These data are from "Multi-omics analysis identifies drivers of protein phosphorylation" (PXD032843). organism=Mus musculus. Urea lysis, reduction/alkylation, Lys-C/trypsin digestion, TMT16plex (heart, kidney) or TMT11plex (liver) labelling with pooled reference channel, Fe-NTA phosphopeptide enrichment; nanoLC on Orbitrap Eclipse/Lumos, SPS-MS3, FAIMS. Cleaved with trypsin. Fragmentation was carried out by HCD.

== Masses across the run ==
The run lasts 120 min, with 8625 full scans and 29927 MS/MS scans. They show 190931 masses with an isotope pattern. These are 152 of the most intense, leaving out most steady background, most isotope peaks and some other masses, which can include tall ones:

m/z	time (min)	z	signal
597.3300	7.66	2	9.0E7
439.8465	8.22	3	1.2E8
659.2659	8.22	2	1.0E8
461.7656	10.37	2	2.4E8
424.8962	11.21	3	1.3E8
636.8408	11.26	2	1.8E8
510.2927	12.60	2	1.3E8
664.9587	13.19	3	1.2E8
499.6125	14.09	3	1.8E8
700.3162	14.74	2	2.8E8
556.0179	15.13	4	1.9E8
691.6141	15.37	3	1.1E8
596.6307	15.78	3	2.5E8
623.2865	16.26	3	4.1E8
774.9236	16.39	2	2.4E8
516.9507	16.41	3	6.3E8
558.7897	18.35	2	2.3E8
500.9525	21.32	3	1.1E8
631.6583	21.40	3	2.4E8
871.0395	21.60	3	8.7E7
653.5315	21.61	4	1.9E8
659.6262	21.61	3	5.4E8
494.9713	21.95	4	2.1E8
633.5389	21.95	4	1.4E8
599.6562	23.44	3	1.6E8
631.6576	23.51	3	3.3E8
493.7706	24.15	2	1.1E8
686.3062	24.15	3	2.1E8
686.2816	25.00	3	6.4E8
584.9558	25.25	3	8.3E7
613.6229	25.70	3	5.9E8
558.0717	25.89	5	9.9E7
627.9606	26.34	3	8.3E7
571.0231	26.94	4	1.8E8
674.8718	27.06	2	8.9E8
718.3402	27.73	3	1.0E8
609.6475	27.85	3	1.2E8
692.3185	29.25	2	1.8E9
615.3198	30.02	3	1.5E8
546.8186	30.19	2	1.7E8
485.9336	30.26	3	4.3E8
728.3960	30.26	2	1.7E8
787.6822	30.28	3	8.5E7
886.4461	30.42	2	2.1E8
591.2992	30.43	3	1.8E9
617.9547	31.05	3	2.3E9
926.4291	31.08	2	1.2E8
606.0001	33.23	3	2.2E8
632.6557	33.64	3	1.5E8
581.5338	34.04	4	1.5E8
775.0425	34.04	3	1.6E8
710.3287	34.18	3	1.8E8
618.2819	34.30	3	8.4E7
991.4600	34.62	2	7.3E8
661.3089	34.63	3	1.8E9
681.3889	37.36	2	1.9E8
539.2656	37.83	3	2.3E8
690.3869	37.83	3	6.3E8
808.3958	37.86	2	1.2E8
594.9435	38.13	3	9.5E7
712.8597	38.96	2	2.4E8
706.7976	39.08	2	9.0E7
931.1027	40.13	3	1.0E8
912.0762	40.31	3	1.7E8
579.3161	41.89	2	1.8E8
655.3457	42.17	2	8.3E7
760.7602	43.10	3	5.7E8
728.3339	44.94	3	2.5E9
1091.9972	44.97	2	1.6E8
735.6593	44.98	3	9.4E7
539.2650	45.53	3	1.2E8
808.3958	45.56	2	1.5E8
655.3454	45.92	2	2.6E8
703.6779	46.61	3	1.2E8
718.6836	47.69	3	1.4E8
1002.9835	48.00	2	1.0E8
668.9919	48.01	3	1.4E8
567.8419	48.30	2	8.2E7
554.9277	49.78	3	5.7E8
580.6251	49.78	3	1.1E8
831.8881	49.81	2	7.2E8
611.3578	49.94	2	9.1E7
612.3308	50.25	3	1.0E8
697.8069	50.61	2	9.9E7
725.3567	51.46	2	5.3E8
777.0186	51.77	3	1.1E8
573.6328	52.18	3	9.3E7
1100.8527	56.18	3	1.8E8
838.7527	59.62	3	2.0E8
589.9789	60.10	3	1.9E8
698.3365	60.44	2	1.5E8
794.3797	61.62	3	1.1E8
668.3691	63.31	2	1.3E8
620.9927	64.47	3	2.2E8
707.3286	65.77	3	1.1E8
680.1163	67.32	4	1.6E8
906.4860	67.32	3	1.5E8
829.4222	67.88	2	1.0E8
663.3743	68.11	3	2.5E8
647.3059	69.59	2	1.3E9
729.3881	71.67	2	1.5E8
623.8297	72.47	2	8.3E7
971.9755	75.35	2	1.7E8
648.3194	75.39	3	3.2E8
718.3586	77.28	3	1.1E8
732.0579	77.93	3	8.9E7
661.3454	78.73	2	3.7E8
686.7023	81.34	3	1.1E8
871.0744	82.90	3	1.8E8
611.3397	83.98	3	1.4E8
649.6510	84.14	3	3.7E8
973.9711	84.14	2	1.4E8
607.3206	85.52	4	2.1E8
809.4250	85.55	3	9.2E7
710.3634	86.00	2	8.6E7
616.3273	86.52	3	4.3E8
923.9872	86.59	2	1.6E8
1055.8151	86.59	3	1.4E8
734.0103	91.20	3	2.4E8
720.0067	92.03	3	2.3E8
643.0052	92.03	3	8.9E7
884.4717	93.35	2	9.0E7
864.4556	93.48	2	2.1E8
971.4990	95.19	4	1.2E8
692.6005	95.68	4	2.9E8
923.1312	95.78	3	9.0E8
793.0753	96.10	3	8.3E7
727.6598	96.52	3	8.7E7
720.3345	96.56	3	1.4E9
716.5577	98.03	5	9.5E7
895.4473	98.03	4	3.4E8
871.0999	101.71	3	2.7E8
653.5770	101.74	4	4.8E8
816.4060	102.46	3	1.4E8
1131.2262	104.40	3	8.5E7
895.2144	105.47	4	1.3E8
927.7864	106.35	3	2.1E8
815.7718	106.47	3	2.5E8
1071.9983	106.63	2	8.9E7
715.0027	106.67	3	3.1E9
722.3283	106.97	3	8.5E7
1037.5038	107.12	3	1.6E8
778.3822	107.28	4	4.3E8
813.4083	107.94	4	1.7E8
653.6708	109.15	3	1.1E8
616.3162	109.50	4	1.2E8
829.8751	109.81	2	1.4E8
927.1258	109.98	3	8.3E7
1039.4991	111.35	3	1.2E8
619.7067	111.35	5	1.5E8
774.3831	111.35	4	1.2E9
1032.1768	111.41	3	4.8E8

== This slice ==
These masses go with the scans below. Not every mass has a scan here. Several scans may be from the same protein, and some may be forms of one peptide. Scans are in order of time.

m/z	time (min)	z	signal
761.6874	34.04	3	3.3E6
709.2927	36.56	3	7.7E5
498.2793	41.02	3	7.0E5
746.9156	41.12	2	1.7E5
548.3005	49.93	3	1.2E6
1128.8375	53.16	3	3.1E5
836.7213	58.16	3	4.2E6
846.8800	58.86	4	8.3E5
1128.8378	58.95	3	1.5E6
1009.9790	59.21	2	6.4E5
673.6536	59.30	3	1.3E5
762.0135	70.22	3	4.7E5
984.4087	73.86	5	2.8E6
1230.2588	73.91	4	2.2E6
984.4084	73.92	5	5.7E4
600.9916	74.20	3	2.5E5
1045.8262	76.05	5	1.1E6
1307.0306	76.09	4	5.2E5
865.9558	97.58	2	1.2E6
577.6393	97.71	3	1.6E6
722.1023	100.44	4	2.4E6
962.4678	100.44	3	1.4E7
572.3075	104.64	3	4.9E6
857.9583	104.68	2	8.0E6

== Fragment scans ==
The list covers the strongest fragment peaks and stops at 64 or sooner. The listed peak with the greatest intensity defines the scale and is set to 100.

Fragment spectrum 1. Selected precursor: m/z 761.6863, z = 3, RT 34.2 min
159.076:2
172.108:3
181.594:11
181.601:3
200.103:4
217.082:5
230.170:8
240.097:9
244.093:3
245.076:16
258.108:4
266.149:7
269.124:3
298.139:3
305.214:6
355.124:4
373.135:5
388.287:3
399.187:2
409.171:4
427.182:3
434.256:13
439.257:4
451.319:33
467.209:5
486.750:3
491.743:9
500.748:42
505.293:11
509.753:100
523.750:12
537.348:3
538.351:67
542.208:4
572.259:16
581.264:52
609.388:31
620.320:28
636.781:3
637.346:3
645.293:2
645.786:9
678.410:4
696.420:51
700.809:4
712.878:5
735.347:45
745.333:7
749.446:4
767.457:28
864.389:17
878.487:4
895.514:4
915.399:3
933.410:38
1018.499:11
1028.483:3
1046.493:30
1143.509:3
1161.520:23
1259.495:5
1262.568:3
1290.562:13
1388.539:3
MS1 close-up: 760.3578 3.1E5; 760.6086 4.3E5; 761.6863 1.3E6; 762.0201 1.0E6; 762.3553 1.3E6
Top candidate: [TMTpro]-EADDES[Phospho]LDEQASASK[TMTpro] [confident, 99%]
Ion assignments: 451.319 -> y1 | 538.351 -> y2 | 609.388 -> y3 | 696.420 -> y4 | 767.457 -> y5 | 895.514 -> y6 | 434.256 -> b1 | 505.293 -> b2 | 620.320 -> b3 | 735.347 -> b4 | 864.389 -> b5 | 1259.495 -> b8 | 1388.539 -> b9 | 678.410 -> y4-H2O | 749.446 -> y5-H2O | 878.487 -> y6-NH3 | 439.257 -> y6-H2O++ | 933.410 -> b6-H3PO4 | 1046.493 -> b7-H3PO4 | 1161.520 -> b8-H3PO4 | 1290.562 -> b9-H3PO4 | 159.076 -> internal-AS | 172.108 -> internal-QA-CO | 200.103 -> internal-QA | 217.082 -> internal-DE-CO | 240.097 -> internal-EQ-H2O | 245.076 -> internal-DE | 258.108 -> internal-EQ | 355.124 -> internal-DEQ-H2O | 373.135 -> internal-DEQ | 305.214 -> whole tag

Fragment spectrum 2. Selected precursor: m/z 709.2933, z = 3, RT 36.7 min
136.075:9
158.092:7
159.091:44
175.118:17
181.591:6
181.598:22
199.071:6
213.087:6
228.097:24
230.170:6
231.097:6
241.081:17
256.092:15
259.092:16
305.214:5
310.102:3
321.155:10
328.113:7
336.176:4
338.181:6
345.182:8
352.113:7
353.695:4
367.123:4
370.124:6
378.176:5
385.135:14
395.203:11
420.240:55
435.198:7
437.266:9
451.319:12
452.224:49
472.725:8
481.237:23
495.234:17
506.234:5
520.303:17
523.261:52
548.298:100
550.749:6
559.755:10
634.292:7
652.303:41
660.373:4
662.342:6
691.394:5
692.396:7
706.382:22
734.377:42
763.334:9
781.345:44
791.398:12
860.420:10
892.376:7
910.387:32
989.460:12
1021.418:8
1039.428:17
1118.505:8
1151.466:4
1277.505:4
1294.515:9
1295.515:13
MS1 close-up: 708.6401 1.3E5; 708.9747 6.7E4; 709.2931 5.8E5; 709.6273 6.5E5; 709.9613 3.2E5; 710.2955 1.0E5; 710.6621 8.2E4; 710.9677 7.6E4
Top candidate: [TMTpro]-DQWGS[Phospho]EEEEEAGGYR [confident, 99%]
Ion assignments: 175.118 -> y1 | 338.181 -> y2 | 395.203 -> y3 | 452.224 -> y4 | 523.261 -> y5 | 652.303 -> y6 | 781.345 -> y7 | 910.387 -> y8 | 1039.428 -> y9 | 420.240 -> b1 | 548.298 -> b2 | 734.377 -> b3 | 791.398 -> b4 | 158.092 -> y1-NH3 | 321.155 -> y2-NH3 | 378.176 -> y3-NH3 | 435.198 -> y4-NH3 | 506.234 -> y5-NH3 | 634.292 -> y6-H2O | 763.334 -> y7-H2O | 892.376 -> y8-H2O | 1021.418 -> y9-H2O | 1294.515 -> y12-H3PO4 | 860.420 -> b5-H3PO4 | 989.460 -> b6-H3PO4 | 1118.505 -> b7-H3PO4 | 520.303 -> a2 | 706.382 -> a3 | 231.097 -> internal-EE-CO | 241.081 -> internal-EE-H2O | 259.092 -> internal-EE | 136.075 -> immonium Y | 159.091 -> immonium W | 305.214 -> whole tag | 1295.515 -> y12-H3PO4 iso1

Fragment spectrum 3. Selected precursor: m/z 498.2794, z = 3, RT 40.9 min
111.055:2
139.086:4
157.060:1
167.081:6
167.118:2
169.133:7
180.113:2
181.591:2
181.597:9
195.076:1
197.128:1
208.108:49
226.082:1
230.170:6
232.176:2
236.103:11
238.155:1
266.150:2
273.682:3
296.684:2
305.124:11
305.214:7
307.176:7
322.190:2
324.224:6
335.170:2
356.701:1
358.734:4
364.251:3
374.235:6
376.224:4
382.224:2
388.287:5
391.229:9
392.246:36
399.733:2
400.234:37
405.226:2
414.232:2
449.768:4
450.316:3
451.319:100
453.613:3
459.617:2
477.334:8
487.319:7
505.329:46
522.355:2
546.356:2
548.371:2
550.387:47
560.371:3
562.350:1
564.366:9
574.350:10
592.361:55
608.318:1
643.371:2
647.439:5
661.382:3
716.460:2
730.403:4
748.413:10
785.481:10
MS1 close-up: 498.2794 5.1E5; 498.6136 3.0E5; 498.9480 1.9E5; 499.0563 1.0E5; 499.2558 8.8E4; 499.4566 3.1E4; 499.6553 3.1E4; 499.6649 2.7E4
Top candidate: [TMTpro]-SLSSS[Phospho]PVK[TMTpro] [confident, 98%]
Ion assignments: 451.319 -> y1 | 550.387 -> y2 | 647.439 -> y3 | 324.224 -> y3++ | 392.246 -> b1 | 505.329 -> b2 | 592.361 -> b3 | 716.460 -> y4-H3PO4 | 358.734 -> y4-H3PO4++ | 487.319 -> b2-H2O | 574.350 -> b3-H2O | 661.382 -> b4-H2O | 748.413 -> b5-H3PO4 | 364.251 -> a1 | 477.334 -> a2 | 564.366 -> a3 | 169.133 -> internal-PV-CO | 197.128 -> internal-PV | 305.214 -> whole tag

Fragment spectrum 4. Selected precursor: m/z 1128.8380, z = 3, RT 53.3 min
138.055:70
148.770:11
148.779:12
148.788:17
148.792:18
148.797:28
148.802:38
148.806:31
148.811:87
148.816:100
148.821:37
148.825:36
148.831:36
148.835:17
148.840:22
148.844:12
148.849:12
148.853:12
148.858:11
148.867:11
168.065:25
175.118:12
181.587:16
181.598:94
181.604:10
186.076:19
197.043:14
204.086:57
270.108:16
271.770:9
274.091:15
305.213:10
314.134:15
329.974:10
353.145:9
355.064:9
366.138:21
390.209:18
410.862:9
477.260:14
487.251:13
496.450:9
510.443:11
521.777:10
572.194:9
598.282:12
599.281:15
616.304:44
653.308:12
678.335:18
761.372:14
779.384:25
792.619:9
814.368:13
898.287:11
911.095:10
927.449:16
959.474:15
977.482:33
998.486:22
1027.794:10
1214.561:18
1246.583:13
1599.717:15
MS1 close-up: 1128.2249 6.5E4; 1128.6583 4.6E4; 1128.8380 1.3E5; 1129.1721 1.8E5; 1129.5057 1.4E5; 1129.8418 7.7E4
Top candidate: [TMTpro]-GDGGSTPTPGDSLQNPDTASEALS[Phospho]EPESQR [probable, 90%]
Ion assignments: 175.118 -> y1 | 390.209 -> y3 | 616.304 -> y5 | 477.260 -> b2 | 678.335 -> b5 | 779.384 -> b6 | 977.482 -> b8 | 1246.583 -> b11 | 599.281 -> y5-NH3 | 814.368 -> y7-H3PO4 | 927.449 -> y8-H3PO4 | 998.486 -> y9-H3PO4 | 1214.561 -> y11-H3PO4 | 761.372 -> b6-H2O | 959.474 -> b8-H2O | 270.108 -> internal-PGD | 314.134 -> internal-PDT | 598.282 -> internal-PGDSLQ | 305.213 -> whole tag

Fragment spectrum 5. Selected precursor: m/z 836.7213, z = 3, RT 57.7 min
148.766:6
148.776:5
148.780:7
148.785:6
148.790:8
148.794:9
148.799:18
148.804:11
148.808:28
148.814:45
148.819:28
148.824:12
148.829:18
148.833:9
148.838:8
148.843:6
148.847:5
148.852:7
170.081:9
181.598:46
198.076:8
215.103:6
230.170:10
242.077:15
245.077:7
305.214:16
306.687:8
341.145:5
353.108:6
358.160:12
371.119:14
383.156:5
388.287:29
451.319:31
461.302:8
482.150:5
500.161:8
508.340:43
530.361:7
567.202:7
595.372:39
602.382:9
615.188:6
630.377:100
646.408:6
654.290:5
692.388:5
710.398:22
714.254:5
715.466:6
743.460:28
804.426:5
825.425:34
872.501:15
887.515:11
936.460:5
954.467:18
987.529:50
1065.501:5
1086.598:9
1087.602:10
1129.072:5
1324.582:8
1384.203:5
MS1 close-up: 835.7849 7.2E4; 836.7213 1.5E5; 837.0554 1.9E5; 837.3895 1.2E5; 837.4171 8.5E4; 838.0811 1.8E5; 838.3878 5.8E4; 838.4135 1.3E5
Top candidate: no peptide assigned

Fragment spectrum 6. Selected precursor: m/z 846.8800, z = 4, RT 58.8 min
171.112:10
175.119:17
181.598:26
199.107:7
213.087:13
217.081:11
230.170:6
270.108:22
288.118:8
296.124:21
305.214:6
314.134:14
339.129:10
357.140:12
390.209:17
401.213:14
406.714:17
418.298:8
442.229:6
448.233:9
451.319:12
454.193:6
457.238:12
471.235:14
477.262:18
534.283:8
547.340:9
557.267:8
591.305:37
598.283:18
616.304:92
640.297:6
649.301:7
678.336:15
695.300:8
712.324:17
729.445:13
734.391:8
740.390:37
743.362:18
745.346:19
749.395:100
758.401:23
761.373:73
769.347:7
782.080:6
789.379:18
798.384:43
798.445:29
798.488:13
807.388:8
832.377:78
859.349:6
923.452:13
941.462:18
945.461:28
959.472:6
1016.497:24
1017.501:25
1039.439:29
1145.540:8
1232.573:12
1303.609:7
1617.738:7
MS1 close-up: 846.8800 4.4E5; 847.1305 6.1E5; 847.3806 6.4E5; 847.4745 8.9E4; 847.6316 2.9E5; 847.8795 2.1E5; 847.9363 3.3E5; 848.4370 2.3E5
The same neutral mass as scan 4, in a different charge state, but 5 min later. A modification may sit on another residue here, which would move the fragments between the two sites. Recurring here: that scan's b2, b5, y1, y3 and y5.
Top candidate: [TMTpro]-GDGGST[Phospho]PTPGDSLQNPDTASEALSEPESQR [probable, 95%]
Ion assignments: 175.119 -> y1 | 390.209 -> y3 | 616.304 -> y5 | 745.346 -> y6 | 832.377 -> y7 | 945.461 -> y8 | 1016.497 -> y9 | 1145.540 -> y10 | 1232.573 -> y11 | 1303.609 -> y12 | 477.262 -> b2 | 534.283 -> b3 | 591.305 -> b4 | 678.336 -> b5 | 859.349 -> b6 | 761.373 -> b6-H3PO4 | 959.472 -> b8-H3PO4 | 1039.439 -> b8-H2O | 171.112 -> internal-PT-CO | 199.107 -> internal-PT | 213.087 -> internal-PD | 217.081 -> internal-DT | 270.108 -> internal-PGD | 288.118 -> internal-DTA | 296.124 -> internal-PDT-H2O | 314.134 -> internal-PDT | 357.140 -> internal-PGDS | 598.283 -> internal-PGDSLQ | 305.214 -> whole tag | 1017.501 -> y9 iso1

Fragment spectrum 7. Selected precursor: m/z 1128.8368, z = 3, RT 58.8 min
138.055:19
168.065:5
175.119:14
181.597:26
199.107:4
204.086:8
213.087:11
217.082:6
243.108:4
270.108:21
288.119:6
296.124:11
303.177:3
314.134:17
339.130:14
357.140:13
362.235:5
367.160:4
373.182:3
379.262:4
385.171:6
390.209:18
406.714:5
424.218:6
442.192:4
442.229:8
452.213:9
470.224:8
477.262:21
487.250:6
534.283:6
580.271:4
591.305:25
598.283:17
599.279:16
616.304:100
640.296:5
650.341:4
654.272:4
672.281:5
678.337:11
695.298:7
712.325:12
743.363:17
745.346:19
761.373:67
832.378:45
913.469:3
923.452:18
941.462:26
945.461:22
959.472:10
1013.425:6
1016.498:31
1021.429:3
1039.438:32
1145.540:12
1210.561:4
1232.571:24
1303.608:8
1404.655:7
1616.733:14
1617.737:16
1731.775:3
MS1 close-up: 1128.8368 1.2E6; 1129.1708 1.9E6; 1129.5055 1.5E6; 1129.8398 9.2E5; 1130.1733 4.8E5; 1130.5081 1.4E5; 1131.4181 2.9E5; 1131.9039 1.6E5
The same neutral mass as scan 6, at another charge and at about the same time. Recurring here: scan 6's y5, y6, y7, y8, y9, y10, y11 and y12.
Top candidate: [TMTpro]-GDGGST[Phospho]PTPGDSLQNPDTASEALSEPESQR [probable, 90%]
Ion assignments: 175.119 -> y1 | 303.177 -> y2 | 390.209 -> y3 | 616.304 -> y5 | 745.346 -> y6 | 832.378 -> y7 | 945.461 -> y8 | 1016.498 -> y9 | 1145.540 -> y10 | 1232.571 -> y11 | 1303.608 -> y12 | 1404.655 -> y13 | 1616.733 -> y15 | 362.235 -> b1 | 477.262 -> b2 | 534.283 -> b3 | 591.305 -> b4 | 678.337 -> b5 | 599.279 -> y5-NH3 | 761.373 -> b6-H3PO4 | 959.472 -> b8-H3PO4 | 1039.438 -> b8-H2O | 650.341 -> a5 | 199.107 -> internal-PT | 213.087 -> internal-PD | 217.082 -> internal-DT | 243.108 -> internal-QN | 270.108 -> internal-PGD | 288.119 -> internal-DTA | 296.124 -> internal-PDT-H2O | 314.134 -> internal-PDT | 357.140 -> internal-PGDS | 385.171 -> internal-PDTA | 442.192 -> internal-PESQ | 470.224 -> internal-PGDSL | 598.283 -> internal-PGDSLQ | 1617.737 -> y15 iso1

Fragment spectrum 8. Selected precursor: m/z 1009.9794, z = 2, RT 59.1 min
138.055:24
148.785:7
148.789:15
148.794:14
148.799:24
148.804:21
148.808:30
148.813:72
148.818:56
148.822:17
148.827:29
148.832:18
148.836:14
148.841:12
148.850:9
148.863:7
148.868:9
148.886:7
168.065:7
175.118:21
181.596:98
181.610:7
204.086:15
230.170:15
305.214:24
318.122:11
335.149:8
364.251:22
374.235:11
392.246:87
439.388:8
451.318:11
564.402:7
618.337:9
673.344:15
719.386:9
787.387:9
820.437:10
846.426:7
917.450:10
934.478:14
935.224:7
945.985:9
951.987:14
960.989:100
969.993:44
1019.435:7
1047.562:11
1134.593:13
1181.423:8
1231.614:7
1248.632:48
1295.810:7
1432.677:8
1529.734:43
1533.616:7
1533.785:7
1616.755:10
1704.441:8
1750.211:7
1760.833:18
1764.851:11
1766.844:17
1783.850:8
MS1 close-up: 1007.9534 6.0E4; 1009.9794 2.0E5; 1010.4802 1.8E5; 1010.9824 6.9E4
Top candidate: [TMTpro]-SPS[Phospho]DNSLNTTGIIC[Carbamidomethyl]R [confident, 99%]
Ion assignments: 175.118 -> y1 | 335.149 -> y2 | 618.337 -> y5 | 719.386 -> y6 | 820.437 -> y7 | 934.478 -> y8 | 1047.562 -> y9 | 1134.593 -> y10 | 1248.632 -> y11 | 392.246 -> b1 | 318.122 -> y2-NH3 | 917.450 -> y8-NH3 | 1231.614 -> y11-NH3 | 1432.677 -> y13-H3PO4 | 1529.734 -> y14-H3PO4 | 673.344 -> b4-H3PO4 | 787.387 -> b5-H3PO4 | 364.251 -> a1 | 960.989 -> prec-H3PO4++ | 305.214 -> whole tag

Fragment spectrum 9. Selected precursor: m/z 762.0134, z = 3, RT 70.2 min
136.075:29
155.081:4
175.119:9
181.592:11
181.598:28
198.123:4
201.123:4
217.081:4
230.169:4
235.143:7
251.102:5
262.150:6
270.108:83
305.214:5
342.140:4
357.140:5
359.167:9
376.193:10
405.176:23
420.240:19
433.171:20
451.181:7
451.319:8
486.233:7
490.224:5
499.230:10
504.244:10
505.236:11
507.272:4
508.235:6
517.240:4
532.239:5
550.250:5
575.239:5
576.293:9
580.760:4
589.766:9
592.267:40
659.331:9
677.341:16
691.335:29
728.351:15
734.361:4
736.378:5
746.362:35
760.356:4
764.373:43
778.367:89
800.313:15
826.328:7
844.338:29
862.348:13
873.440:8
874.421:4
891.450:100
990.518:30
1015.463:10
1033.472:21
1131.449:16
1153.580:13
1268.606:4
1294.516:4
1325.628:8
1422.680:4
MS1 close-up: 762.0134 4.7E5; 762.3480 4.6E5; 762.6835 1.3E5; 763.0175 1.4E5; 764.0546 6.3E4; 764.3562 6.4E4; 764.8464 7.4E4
Top candidate: [TMTpro]-DSS[Phospho]TSPGDYVLSVSENSR [likely, 75%] or [TMTpro]-DSSTS[Phospho]PGDYVLSVSENSR [unlikely, 15%] or [TMTpro]-DSST[Phospho]SPGDYVLSVSENSR [unlikely, 5%]
Ion assignments (top candidate): 175.119 -> y1 | 262.150 -> y2 | 376.193 -> y3 | 505.236 -> y4 | 592.267 -> y5 | 691.335 -> y6 | 778.367 -> y7 | 891.450 -> y8 | 990.518 -> y9 | 1153.580 -> y10 | 1268.606 -> y11 | 1325.628 -> y12 | 1422.680 -> y13 | 420.240 -> b1 | 507.272 -> b2 | 862.348 -> b5 | 1131.449 -> b8 | 1294.516 -> b9 | 359.167 -> y3-NH3 | 575.239 -> y5-NH3 | 760.356 -> y7-H2O | 873.440 -> y8-H2O | 874.421 -> y8-NH3 | 746.362 -> y14-H2O++ | 576.293 -> b3-H3PO4 | 677.341 -> b4-H3PO4 | 764.373 -> b5-H3PO4 | 844.338 -> b5-H2O | 1033.472 -> b8-H3PO4 | 155.081 -> internal-PG | 201.123 -> internal-LS | 217.081 -> internal-SE | 270.108 -> internal-PGD | 357.140 -> internal-SPGD | 433.171 -> internal-PGDY | 532.239 -> internal-PGDYV | 136.075 -> immonium Y | 305.214 -> whole tag

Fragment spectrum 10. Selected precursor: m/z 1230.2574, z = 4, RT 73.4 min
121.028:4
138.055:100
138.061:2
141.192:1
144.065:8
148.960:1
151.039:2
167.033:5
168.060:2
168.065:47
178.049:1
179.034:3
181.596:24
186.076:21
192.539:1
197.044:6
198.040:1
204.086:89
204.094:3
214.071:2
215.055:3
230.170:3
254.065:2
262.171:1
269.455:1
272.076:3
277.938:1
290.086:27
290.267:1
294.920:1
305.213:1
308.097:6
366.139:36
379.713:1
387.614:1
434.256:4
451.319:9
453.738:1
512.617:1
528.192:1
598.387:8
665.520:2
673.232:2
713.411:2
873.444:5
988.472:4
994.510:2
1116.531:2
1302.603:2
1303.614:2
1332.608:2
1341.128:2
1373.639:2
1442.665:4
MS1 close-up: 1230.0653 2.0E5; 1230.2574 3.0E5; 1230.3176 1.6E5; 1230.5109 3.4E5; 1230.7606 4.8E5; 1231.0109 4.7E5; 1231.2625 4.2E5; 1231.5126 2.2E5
Top candidate: [TMTpro]-EGN[Glycan:HexNAc4Hex5NeuGc2]C[Carbamidomethyl]SAQSGLAWQDC[Carbamidomethyl]DFK[TMTpro] [probable, 90%]
Ion assignments: 451.319 -> y1 | 598.387 -> y2 | 713.411 -> y3 | 873.444 -> y4 | 988.472 -> y5 | 1116.531 -> y6 | 1302.603 -> y7 | 1373.639 -> y8 | 434.256 -> b1 | 138.055 -> ox HexNAc fragment | 144.065 -> ox HexNAc fragment | 168.065 -> ox HexNAc-2H2O | 186.076 -> ox HexNAc-H2O | 204.086 -> ox HexNAc | 290.086 -> ox NeuGc-H2O | 308.097 -> ox NeuGc | 366.139 -> ox HexHexNAc | 528.192 -> ox Hex2HexNAc | 1341.128 -> Y0++ | 1442.665 -> Y1++ | 305.213 -> whole tag | 1303.614 -> y7 iso1

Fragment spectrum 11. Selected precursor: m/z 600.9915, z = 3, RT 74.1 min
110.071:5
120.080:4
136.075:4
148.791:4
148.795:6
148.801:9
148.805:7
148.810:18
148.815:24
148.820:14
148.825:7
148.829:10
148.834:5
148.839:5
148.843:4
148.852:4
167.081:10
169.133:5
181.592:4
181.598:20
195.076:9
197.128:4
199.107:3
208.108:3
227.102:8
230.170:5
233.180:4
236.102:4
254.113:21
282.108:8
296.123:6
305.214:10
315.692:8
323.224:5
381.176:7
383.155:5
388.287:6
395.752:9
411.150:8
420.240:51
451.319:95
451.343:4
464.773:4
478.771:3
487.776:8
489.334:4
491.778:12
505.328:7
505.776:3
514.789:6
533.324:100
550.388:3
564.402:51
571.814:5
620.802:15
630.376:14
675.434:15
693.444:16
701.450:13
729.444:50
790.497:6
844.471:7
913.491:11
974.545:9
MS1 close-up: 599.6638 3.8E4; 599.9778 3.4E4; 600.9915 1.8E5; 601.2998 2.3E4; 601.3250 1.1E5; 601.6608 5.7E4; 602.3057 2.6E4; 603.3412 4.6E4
Top candidate: [TMTpro]-DIPVDS[Phospho]PELK[TMTpro] [confident, 99%]
Ion assignments: 451.319 -> y1 | 564.402 -> y2 | 693.444 -> y3 | 790.497 -> y4 | 395.752 -> y4++ | 420.240 -> b1 | 533.324 -> b2 | 630.376 -> b3 | 729.444 -> b4 | 844.471 -> b5 | 675.434 -> y3-H2O | 974.545 -> y6-H3PO4 | 487.776 -> y6-H3PO4++ | 913.491 -> b6-H3PO4 | 505.328 -> a2 | 701.450 -> a4 | 169.133 -> internal-PV-CO | 197.128 -> internal-PV | 199.107 -> internal-PE-CO | 227.102 -> internal-PE | 305.214 -> whole tag

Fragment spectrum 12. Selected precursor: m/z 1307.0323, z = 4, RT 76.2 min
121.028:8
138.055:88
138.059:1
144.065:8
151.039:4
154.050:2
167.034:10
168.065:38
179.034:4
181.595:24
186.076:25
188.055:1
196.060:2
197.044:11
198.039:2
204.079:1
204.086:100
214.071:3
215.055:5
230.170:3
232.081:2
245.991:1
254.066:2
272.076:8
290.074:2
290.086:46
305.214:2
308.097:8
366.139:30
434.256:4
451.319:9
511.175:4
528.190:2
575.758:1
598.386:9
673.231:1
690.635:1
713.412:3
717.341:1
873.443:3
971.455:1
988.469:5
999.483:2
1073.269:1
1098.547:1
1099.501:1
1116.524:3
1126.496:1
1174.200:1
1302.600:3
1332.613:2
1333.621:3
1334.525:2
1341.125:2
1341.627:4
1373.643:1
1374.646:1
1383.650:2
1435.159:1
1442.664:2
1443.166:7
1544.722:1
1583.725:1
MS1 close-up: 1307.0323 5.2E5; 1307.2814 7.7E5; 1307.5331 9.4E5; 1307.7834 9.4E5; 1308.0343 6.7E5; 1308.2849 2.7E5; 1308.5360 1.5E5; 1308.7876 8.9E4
Top candidate: [TMTpro]-EGN[Glycan:HexNAc4Hex5NeuGc3]C[Carbamidomethyl]SAQSGLAWQDC[Carbamidomethyl]DFK[TMTpro] [probable, 90%]
Ion assignments: 451.319 -> y1 | 598.386 -> y2 | 713.412 -> y3 | 873.443 -> y4 | 988.469 -> y5 | 1116.524 -> y6 | 1302.600 -> y7 | 1373.643 -> y8 | 434.256 -> b1 | 1099.501 -> y6-NH3 | 138.055 -> ox HexNAc fragment | 144.065 -> ox HexNAc fragment | 168.065 -> ox HexNAc-2H2O | 186.076 -> ox HexNAc-H2O | 204.086 -> ox HexNAc | 290.086 -> ox NeuGc-H2O | 308.097 -> ox NeuGc | 366.139 -> ox HexHexNAc | 528.190 -> ox Hex2HexNAc | 1341.125 -> Y0++ | 1442.664 -> Y1++ | 305.214 -> whole tag | 1341.627 -> Y0++ iso1 | 1374.646 -> y8 iso1

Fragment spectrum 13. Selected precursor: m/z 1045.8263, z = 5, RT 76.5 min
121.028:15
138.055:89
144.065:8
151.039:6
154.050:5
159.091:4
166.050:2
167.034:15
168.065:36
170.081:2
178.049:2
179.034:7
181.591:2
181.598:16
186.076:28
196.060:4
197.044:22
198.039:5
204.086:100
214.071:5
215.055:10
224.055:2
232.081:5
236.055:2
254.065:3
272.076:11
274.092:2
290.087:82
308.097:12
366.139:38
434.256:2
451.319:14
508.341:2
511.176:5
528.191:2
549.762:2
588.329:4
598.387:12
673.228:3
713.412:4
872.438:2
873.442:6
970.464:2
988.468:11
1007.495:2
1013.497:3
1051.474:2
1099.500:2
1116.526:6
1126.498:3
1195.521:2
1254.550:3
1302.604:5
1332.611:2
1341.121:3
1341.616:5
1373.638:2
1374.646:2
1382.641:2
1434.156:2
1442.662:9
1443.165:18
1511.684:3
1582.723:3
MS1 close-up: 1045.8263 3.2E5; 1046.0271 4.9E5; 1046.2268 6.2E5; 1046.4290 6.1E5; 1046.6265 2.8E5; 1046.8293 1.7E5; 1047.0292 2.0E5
Top candidate: [TMTpro]-EGN[Glycan:HexNAc4Hex5NeuGc3]C[Carbamidomethyl]SAQSGLAWQDC[Carbamidomethyl]DFK[TMTpro] [probable, 90%]
Ion assignments: 451.319 -> y1 | 598.387 -> y2 | 713.412 -> y3 | 873.442 -> y4 | 988.468 -> y5 | 1116.526 -> y6 | 1302.604 -> y7 | 1373.638 -> y8 | 434.256 -> b1 | 1051.474 -> b7 | 1195.521 -> b9 | 970.464 -> y5-H2O | 1099.500 -> y6-NH3 | 549.762 -> y6-H2O++ | 138.055 -> ox HexNAc fragment | 144.065 -> ox HexNAc fragment | 168.065 -> ox HexNAc-2H2O | 186.076 -> ox HexNAc-H2O | 204.086 -> ox HexNAc | 290.087 -> ox NeuGc-H2O | 308.097 -> ox NeuGc | 366.139 -> ox HexHexNAc | 528.191 -> ox Hex2HexNAc | 1341.121 -> Y0++ | 1442.662 -> Y1++ | 159.091 -> immonium W | 1341.616 -> Y0++ iso1 | 1374.646 -> y8 iso1 | 1443.165 -> Y1++ iso1

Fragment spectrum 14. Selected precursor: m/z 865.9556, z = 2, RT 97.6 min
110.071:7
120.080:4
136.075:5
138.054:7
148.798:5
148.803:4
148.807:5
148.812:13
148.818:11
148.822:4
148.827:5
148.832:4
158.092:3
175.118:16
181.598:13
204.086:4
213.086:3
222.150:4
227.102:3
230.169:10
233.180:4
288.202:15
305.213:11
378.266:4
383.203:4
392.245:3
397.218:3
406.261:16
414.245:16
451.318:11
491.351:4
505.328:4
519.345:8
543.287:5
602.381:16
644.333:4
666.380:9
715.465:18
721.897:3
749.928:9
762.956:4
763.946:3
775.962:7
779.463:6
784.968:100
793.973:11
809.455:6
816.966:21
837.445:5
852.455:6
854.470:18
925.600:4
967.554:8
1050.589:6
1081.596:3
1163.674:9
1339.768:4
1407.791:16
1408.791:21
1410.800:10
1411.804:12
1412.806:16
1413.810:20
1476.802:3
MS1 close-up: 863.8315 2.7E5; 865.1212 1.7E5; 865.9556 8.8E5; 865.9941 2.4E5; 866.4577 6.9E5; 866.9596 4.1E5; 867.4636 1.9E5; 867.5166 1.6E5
Top candidate: [TMTpro]-TLM[Oxidation]LPLTEGS[Phospho]LR [confident, 99%]
Ion assignments: 175.118 -> y1 | 288.202 -> y2 | 406.261 -> b1 | 519.345 -> b2 | 666.380 -> b3 | 779.463 -> b4 | 158.092 -> y1-NH3 | 414.245 -> y4-H3PO4 | 543.287 -> y5-H3PO4 | 644.333 -> y6-H3PO4 | 854.470 -> y8-H3PO4 | 967.554 -> y9-H3PO4 | 602.381 -> b3-CH4SO | 715.465 -> b4-CH4SO | 925.600 -> b6-CH4SO | 378.266 -> a1 | 491.351 -> a2 | 816.966 -> prec-H3PO4++ | 305.213 -> whole tag

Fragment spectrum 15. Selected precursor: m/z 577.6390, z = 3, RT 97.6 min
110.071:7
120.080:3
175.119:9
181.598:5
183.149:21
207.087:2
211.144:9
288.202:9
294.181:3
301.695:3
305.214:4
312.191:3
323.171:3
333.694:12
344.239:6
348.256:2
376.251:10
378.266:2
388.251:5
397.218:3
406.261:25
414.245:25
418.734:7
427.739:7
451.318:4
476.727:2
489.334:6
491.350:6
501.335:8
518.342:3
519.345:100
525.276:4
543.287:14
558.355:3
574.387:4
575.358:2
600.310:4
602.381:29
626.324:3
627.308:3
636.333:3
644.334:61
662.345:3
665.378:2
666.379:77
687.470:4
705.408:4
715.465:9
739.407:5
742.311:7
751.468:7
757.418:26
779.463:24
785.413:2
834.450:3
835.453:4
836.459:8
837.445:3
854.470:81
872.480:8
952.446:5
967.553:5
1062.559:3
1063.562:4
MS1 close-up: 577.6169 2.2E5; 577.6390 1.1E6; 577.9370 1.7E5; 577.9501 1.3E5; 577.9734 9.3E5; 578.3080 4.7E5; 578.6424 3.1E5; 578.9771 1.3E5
The same neutral mass as scan 14, at another charge and at about the same time. Recurring here: that scan's b1, b2, b3, b4, y1 and y2.
Top candidate: [TMTpro]-TLM[Oxidation]LPLTEGS[Phospho]LR [confident, 99%]
Ion assignments: 175.119 -> y1 | 288.202 -> y2 | 742.311 -> y6 | 952.446 -> y8 | 476.727 -> y8++ | 406.261 -> b1 | 519.345 -> b2 | 666.379 -> b3 | 779.463 -> b4 | 414.245 -> y4-H3PO4 | 543.287 -> y5-H3PO4 | 644.334 -> y6-H3PO4 | 757.418 -> y7-H3PO4 | 854.470 -> y8-H3PO4 | 427.739 -> y8-H3PO4++ | 967.553 -> y9-H3PO4 | 501.335 -> b2-H2O | 602.381 -> b3-CH4SO | 715.465 -> b4-CH4SO | 378.266 -> a1 | 491.350 -> a2 | 751.468 -> a4 | 183.149 -> internal-LP-CO | 211.144 -> internal-LP | 294.181 -> internal-PLT-H2O | 312.191 -> internal-PLT | 305.214 -> whole tag

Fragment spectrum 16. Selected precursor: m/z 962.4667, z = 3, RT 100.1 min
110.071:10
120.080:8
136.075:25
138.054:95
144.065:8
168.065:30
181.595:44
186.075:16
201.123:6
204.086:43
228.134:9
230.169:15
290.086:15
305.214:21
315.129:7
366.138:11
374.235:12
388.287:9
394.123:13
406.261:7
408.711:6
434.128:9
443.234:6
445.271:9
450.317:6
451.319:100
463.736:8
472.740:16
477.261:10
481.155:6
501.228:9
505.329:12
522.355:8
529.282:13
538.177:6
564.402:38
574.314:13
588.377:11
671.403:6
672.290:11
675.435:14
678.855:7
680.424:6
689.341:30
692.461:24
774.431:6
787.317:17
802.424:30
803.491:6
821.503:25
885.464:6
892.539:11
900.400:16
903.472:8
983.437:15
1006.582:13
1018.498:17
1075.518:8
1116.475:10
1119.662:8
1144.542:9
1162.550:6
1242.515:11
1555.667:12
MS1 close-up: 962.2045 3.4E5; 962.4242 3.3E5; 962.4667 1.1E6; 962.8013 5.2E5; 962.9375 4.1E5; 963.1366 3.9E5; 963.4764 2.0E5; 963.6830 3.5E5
Top candidate: [TMTpro]-S[Phospho]AEDLTDGSYDDILNAEQLK[TMTpro] [confident, 99%]
Ion assignments: 451.319 -> y1 | 564.402 -> y2 | 692.461 -> y3 | 821.503 -> y4 | 892.539 -> y5 | 1006.582 -> y6 | 1119.662 -> y7 | 885.464 -> y13++ | 672.290 -> b3 | 787.317 -> b4 | 900.400 -> b5 | 1116.475 -> b7 | 675.435 -> y3-NH3 | 803.491 -> y4-H2O | 445.271 -> b2-H3PO4 | 574.314 -> b3-H3PO4 | 689.341 -> b4-H3PO4 | 802.424 -> b5-H3PO4 | 903.472 -> b6-H3PO4 | 983.437 -> b6-H2O | 1018.498 -> b7-H3PO4 | 1075.518 -> b8-H3PO4 | 1162.550 -> b9-H3PO4 | 1242.515 -> b9-H2O | 1555.667 -> b12-H3PO4 | 228.134 -> internal-LN | 315.129 -> internal-NAE | 394.123 -> internal-YDD | 481.155 -> internal-SYDD | 136.075 -> immonium Y | 305.214 -> whole tag

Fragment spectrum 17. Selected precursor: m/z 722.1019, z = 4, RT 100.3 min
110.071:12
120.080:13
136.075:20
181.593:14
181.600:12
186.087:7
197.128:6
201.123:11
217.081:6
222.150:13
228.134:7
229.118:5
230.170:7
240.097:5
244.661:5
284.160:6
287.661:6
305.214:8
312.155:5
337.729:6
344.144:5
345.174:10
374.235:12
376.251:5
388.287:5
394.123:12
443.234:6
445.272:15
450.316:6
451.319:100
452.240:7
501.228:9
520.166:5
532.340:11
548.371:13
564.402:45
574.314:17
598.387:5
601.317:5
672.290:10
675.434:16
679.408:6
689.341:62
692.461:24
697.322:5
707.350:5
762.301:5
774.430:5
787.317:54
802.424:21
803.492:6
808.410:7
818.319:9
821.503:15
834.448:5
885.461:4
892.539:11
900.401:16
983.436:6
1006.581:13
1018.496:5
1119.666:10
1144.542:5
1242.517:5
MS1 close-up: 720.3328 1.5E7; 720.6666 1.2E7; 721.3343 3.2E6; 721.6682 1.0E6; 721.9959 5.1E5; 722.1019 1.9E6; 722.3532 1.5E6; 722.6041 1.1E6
The same neutral mass as scan 16, at another charge and at about the same time. The peaks in common include scan 16's y1, y2, y3, y4, y5, y6, y7 and y13++.
Top candidate: [TMTpro]-S[Phospho]AEDLTDGSYDDILNAEQLK[TMTpro] [confident, 99%]
Ion assignments: 451.319 -> y1 | 564.402 -> y2 | 692.461 -> y3 | 821.503 -> y4 | 892.539 -> y5 | 1006.581 -> y6 | 1119.666 -> y7 | 885.461 -> y13++ | 672.290 -> b3 | 787.317 -> b4 | 900.401 -> b5 | 675.434 -> y3-NH3 | 803.492 -> y4-H2O | 445.272 -> b2-H3PO4 | 574.314 -> b3-H3PO4 | 689.341 -> b4-H3PO4 | 802.424 -> b5-H3PO4 | 983.436 -> b6-H2O | 1018.496 -> b7-H3PO4 | 1242.517 -> b9-H2O | 186.087 -> internal-NA | 201.123 -> internal-DL-CO | 217.081 -> internal-TD | 228.134 -> internal-LN | 229.118 -> internal-DL | 344.144 -> internal-DDI | 394.123 -> internal-YDD | 136.075 -> immonium Y | 305.214 -> whole tag

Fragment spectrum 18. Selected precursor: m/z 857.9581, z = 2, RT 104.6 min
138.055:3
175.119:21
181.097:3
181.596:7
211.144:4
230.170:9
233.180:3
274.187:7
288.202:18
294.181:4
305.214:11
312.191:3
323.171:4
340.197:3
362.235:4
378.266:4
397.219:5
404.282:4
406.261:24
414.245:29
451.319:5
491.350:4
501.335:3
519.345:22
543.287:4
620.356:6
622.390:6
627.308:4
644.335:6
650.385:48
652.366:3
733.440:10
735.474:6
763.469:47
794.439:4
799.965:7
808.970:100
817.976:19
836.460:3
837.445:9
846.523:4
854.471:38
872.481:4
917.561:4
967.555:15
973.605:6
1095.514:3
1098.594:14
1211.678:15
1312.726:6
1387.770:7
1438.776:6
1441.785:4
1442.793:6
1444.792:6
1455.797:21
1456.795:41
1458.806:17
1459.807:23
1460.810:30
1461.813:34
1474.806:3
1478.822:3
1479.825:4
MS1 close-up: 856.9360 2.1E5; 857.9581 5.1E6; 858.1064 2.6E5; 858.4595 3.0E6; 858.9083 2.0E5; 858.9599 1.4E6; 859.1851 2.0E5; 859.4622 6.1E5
Compared with scan 15, this peptide measures about 15.99 Da lighter. The peaks in common include scan 15's b1, b2, y1 and y2. Shifted by that mass: scan 15's b3 to 650.385, b4 to 763.469.
Top candidate: [TMTpro]-TLMLPLTEGS[Phospho]LR [confident, 99%]
Ion assignments: 175.119 -> y1 | 288.202 -> y2 | 406.261 -> b1 | 519.345 -> b2 | 650.385 -> b3 | 763.469 -> b4 | 973.605 -> b6 | 414.245 -> y4-H3PO4 | 543.287 -> y5-H3PO4 | 644.335 -> y6-H3PO4 | 854.471 -> y8-H3PO4 | 967.555 -> y9-H3PO4 | 1098.594 -> y10-H3PO4 | 1211.678 -> y11-H3PO4 | 501.335 -> b2-H2O | 378.266 -> a1 | 491.350 -> a2 | 622.390 -> a3 | 735.474 -> a4 | 808.970 -> prec-H3PO4++ | 211.144 -> internal-LP | 294.181 -> internal-PLT-H2O | 312.191 -> internal-PLT | 305.214 -> whole tag

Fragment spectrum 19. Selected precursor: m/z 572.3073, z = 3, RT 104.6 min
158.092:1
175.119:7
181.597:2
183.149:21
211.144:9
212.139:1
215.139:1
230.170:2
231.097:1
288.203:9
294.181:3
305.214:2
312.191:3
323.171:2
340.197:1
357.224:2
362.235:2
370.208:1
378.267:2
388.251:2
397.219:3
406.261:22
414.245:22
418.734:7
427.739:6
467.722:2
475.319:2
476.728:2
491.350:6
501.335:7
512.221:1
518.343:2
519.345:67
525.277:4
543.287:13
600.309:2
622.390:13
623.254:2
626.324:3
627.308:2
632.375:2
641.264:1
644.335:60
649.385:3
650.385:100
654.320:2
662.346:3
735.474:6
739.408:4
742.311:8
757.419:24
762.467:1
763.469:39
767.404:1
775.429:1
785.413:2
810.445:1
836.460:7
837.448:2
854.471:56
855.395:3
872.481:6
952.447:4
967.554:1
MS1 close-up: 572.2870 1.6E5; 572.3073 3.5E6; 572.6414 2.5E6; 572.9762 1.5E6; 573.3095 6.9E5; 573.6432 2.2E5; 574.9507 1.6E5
The same neutral mass as scan 18, in a different charge state and at about the same time. Shared peaks include that scan's b1, b2, b3, b4, y1 and y2.
Top candidate: [TMTpro]-TLMLPLTEGS[Phospho]LR [confident, 99%]
Ion assignments: 175.119 -> y1 | 288.203 -> y2 | 512.221 -> y4 | 641.264 -> y5 | 742.311 -> y6 | 855.395 -> y7 | 952.447 -> y8 | 476.728 -> y8++ | 406.261 -> b1 | 519.345 -> b2 | 650.385 -> b3 | 763.469 -> b4 | 158.092 -> y1-NH3 | 357.224 -> y3-H3PO4 | 414.245 -> y4-H3PO4 | 543.287 -> y5-H3PO4 | 623.254 -> y5-H2O | 644.335 -> y6-H3PO4 | 757.419 -> y7-H3PO4 | 854.471 -> y8-H3PO4 | 427.739 -> y8-H3PO4++ | 467.722 -> y8-H2O++ | 967.554 -> y9-H3PO4 | 501.335 -> b2-H2O | 632.375 -> b3-H2O | 378.267 -> a1 | 491.350 -> a2 | 622.390 -> a3 | 735.474 -> a4 | 183.149 -> internal-LP-CO | 211.144 -> internal-LP | 215.139 -> internal-LT | 231.097 -> internal-TE | 294.181 -> internal-PLT-H2O | 312.191 -> internal-PLT | 305.214 -> whole tag

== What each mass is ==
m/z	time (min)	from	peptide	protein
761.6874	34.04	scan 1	[TMTpro]-EADDES[Phospho]LDEQASASK[TMTpro]	Cdc42ep4
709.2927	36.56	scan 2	[TMTpro]-DQWGS[Phospho]EEEEEAGGYR	Cdc42ep4
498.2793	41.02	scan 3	[TMTpro]-SLSSS[Phospho]PVK[TMTpro]	Cdc42ep4
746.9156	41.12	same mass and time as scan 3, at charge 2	[TMTpro]-SLSSS[Phospho]PVK[TMTpro]	Cdc42ep4
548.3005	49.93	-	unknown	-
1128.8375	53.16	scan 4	[TMTpro]-GDGGSTPTPGDSLQNPDTASEALS[Phospho]EPESQR	Miga2
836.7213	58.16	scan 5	unknown	-
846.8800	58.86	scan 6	[TMTpro]-GDGGST[Phospho]PTPGDSLQNPDTASEALSEPESQR	Miga2
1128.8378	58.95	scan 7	[TMTpro]-GDGGST[Phospho]PTPGDSLQNPDTASEALSEPESQR	Miga2
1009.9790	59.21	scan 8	[TMTpro]-SPS[Phospho]DNSLNTTGIIC[Carbamidomethyl]R	Trappc10
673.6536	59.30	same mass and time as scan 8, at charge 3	[TMTpro]-SPS[Phospho]DNSLNTTGIIC[Carbamidomethyl]R	Trappc10
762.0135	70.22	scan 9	[TMTpro]-DSS[Phospho]TSPGDYVLSVSENSR (site uncertain)	Crk
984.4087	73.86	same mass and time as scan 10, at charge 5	[TMTpro]-EGN[Glycan:HexNAc4Hex5NeuGc2]C[Carbamidomethyl]SAQSGLAWQDC[Carbamidomethyl]DFK[TMTpro]	Kng1
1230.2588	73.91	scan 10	[TMTpro]-EGN[Glycan:HexNAc4Hex5NeuGc2]C[Carbamidomethyl]SAQSGLAWQDC[Carbamidomethyl]DFK[TMTpro]	Kng1
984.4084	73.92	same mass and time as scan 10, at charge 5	[TMTpro]-EGN[Glycan:HexNAc4Hex5NeuGc2]C[Carbamidomethyl]SAQSGLAWQDC[Carbamidomethyl]DFK[TMTpro]	Kng1
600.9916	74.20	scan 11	[TMTpro]-DIPVDS[Phospho]PELK[TMTpro]	Kng1
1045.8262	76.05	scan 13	[TMTpro]-EGN[Glycan:HexNAc4Hex5NeuGc3]C[Carbamidomethyl]SAQSGLAWQDC[Carbamidomethyl]DFK[TMTpro]	Kng1
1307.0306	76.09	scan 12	[TMTpro]-EGN[Glycan:HexNAc4Hex5NeuGc3]C[Carbamidomethyl]SAQSGLAWQDC[Carbamidomethyl]DFK[TMTpro]	Kng1
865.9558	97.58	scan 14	[TMTpro]-TLM[Oxidation]LPLTEGS[Phospho]LR	Miga2
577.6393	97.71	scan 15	[TMTpro]-TLM[Oxidation]LPLTEGS[Phospho]LR	Miga2
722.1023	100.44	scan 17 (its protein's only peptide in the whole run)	[TMTpro]-S[Phospho]AEDLTDGSYDDILNAEQLK[TMTpro]	Armc10 (rests on one peptide)
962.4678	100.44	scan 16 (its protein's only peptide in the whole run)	[TMTpro]-S[Phospho]AEDLTDGSYDDILNAEQLK[TMTpro]	Armc10 (rests on one peptide)
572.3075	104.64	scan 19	[TMTpro]-TLMLPLTEGS[Phospho]LR	Miga2
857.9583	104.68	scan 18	[TMTpro]-TLMLPLTEGS[Phospho]LR	Miga2

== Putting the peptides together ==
- Scans 1, 2 and 3: 3 peptides of Cdc42 effector protein 4 (Cdc42ep4, Q9JM96). These scans cover residues 59-73, 136-143 and 219-233 of its 349 residues.
- Scans 4, 6, 7, 14, 15, 18 and 19: 2 peptides of Mitoguardin 2 (Miga2, Q8BK03). These scans cover residues 201-230 and 267-278 of its 593 residues.
- Scans 10, 11, 12 and 13: 2 peptides of Kininogen-1 (Kng1, O08677). These scans cover residues 80-97 and 269-278 of its 661 residues.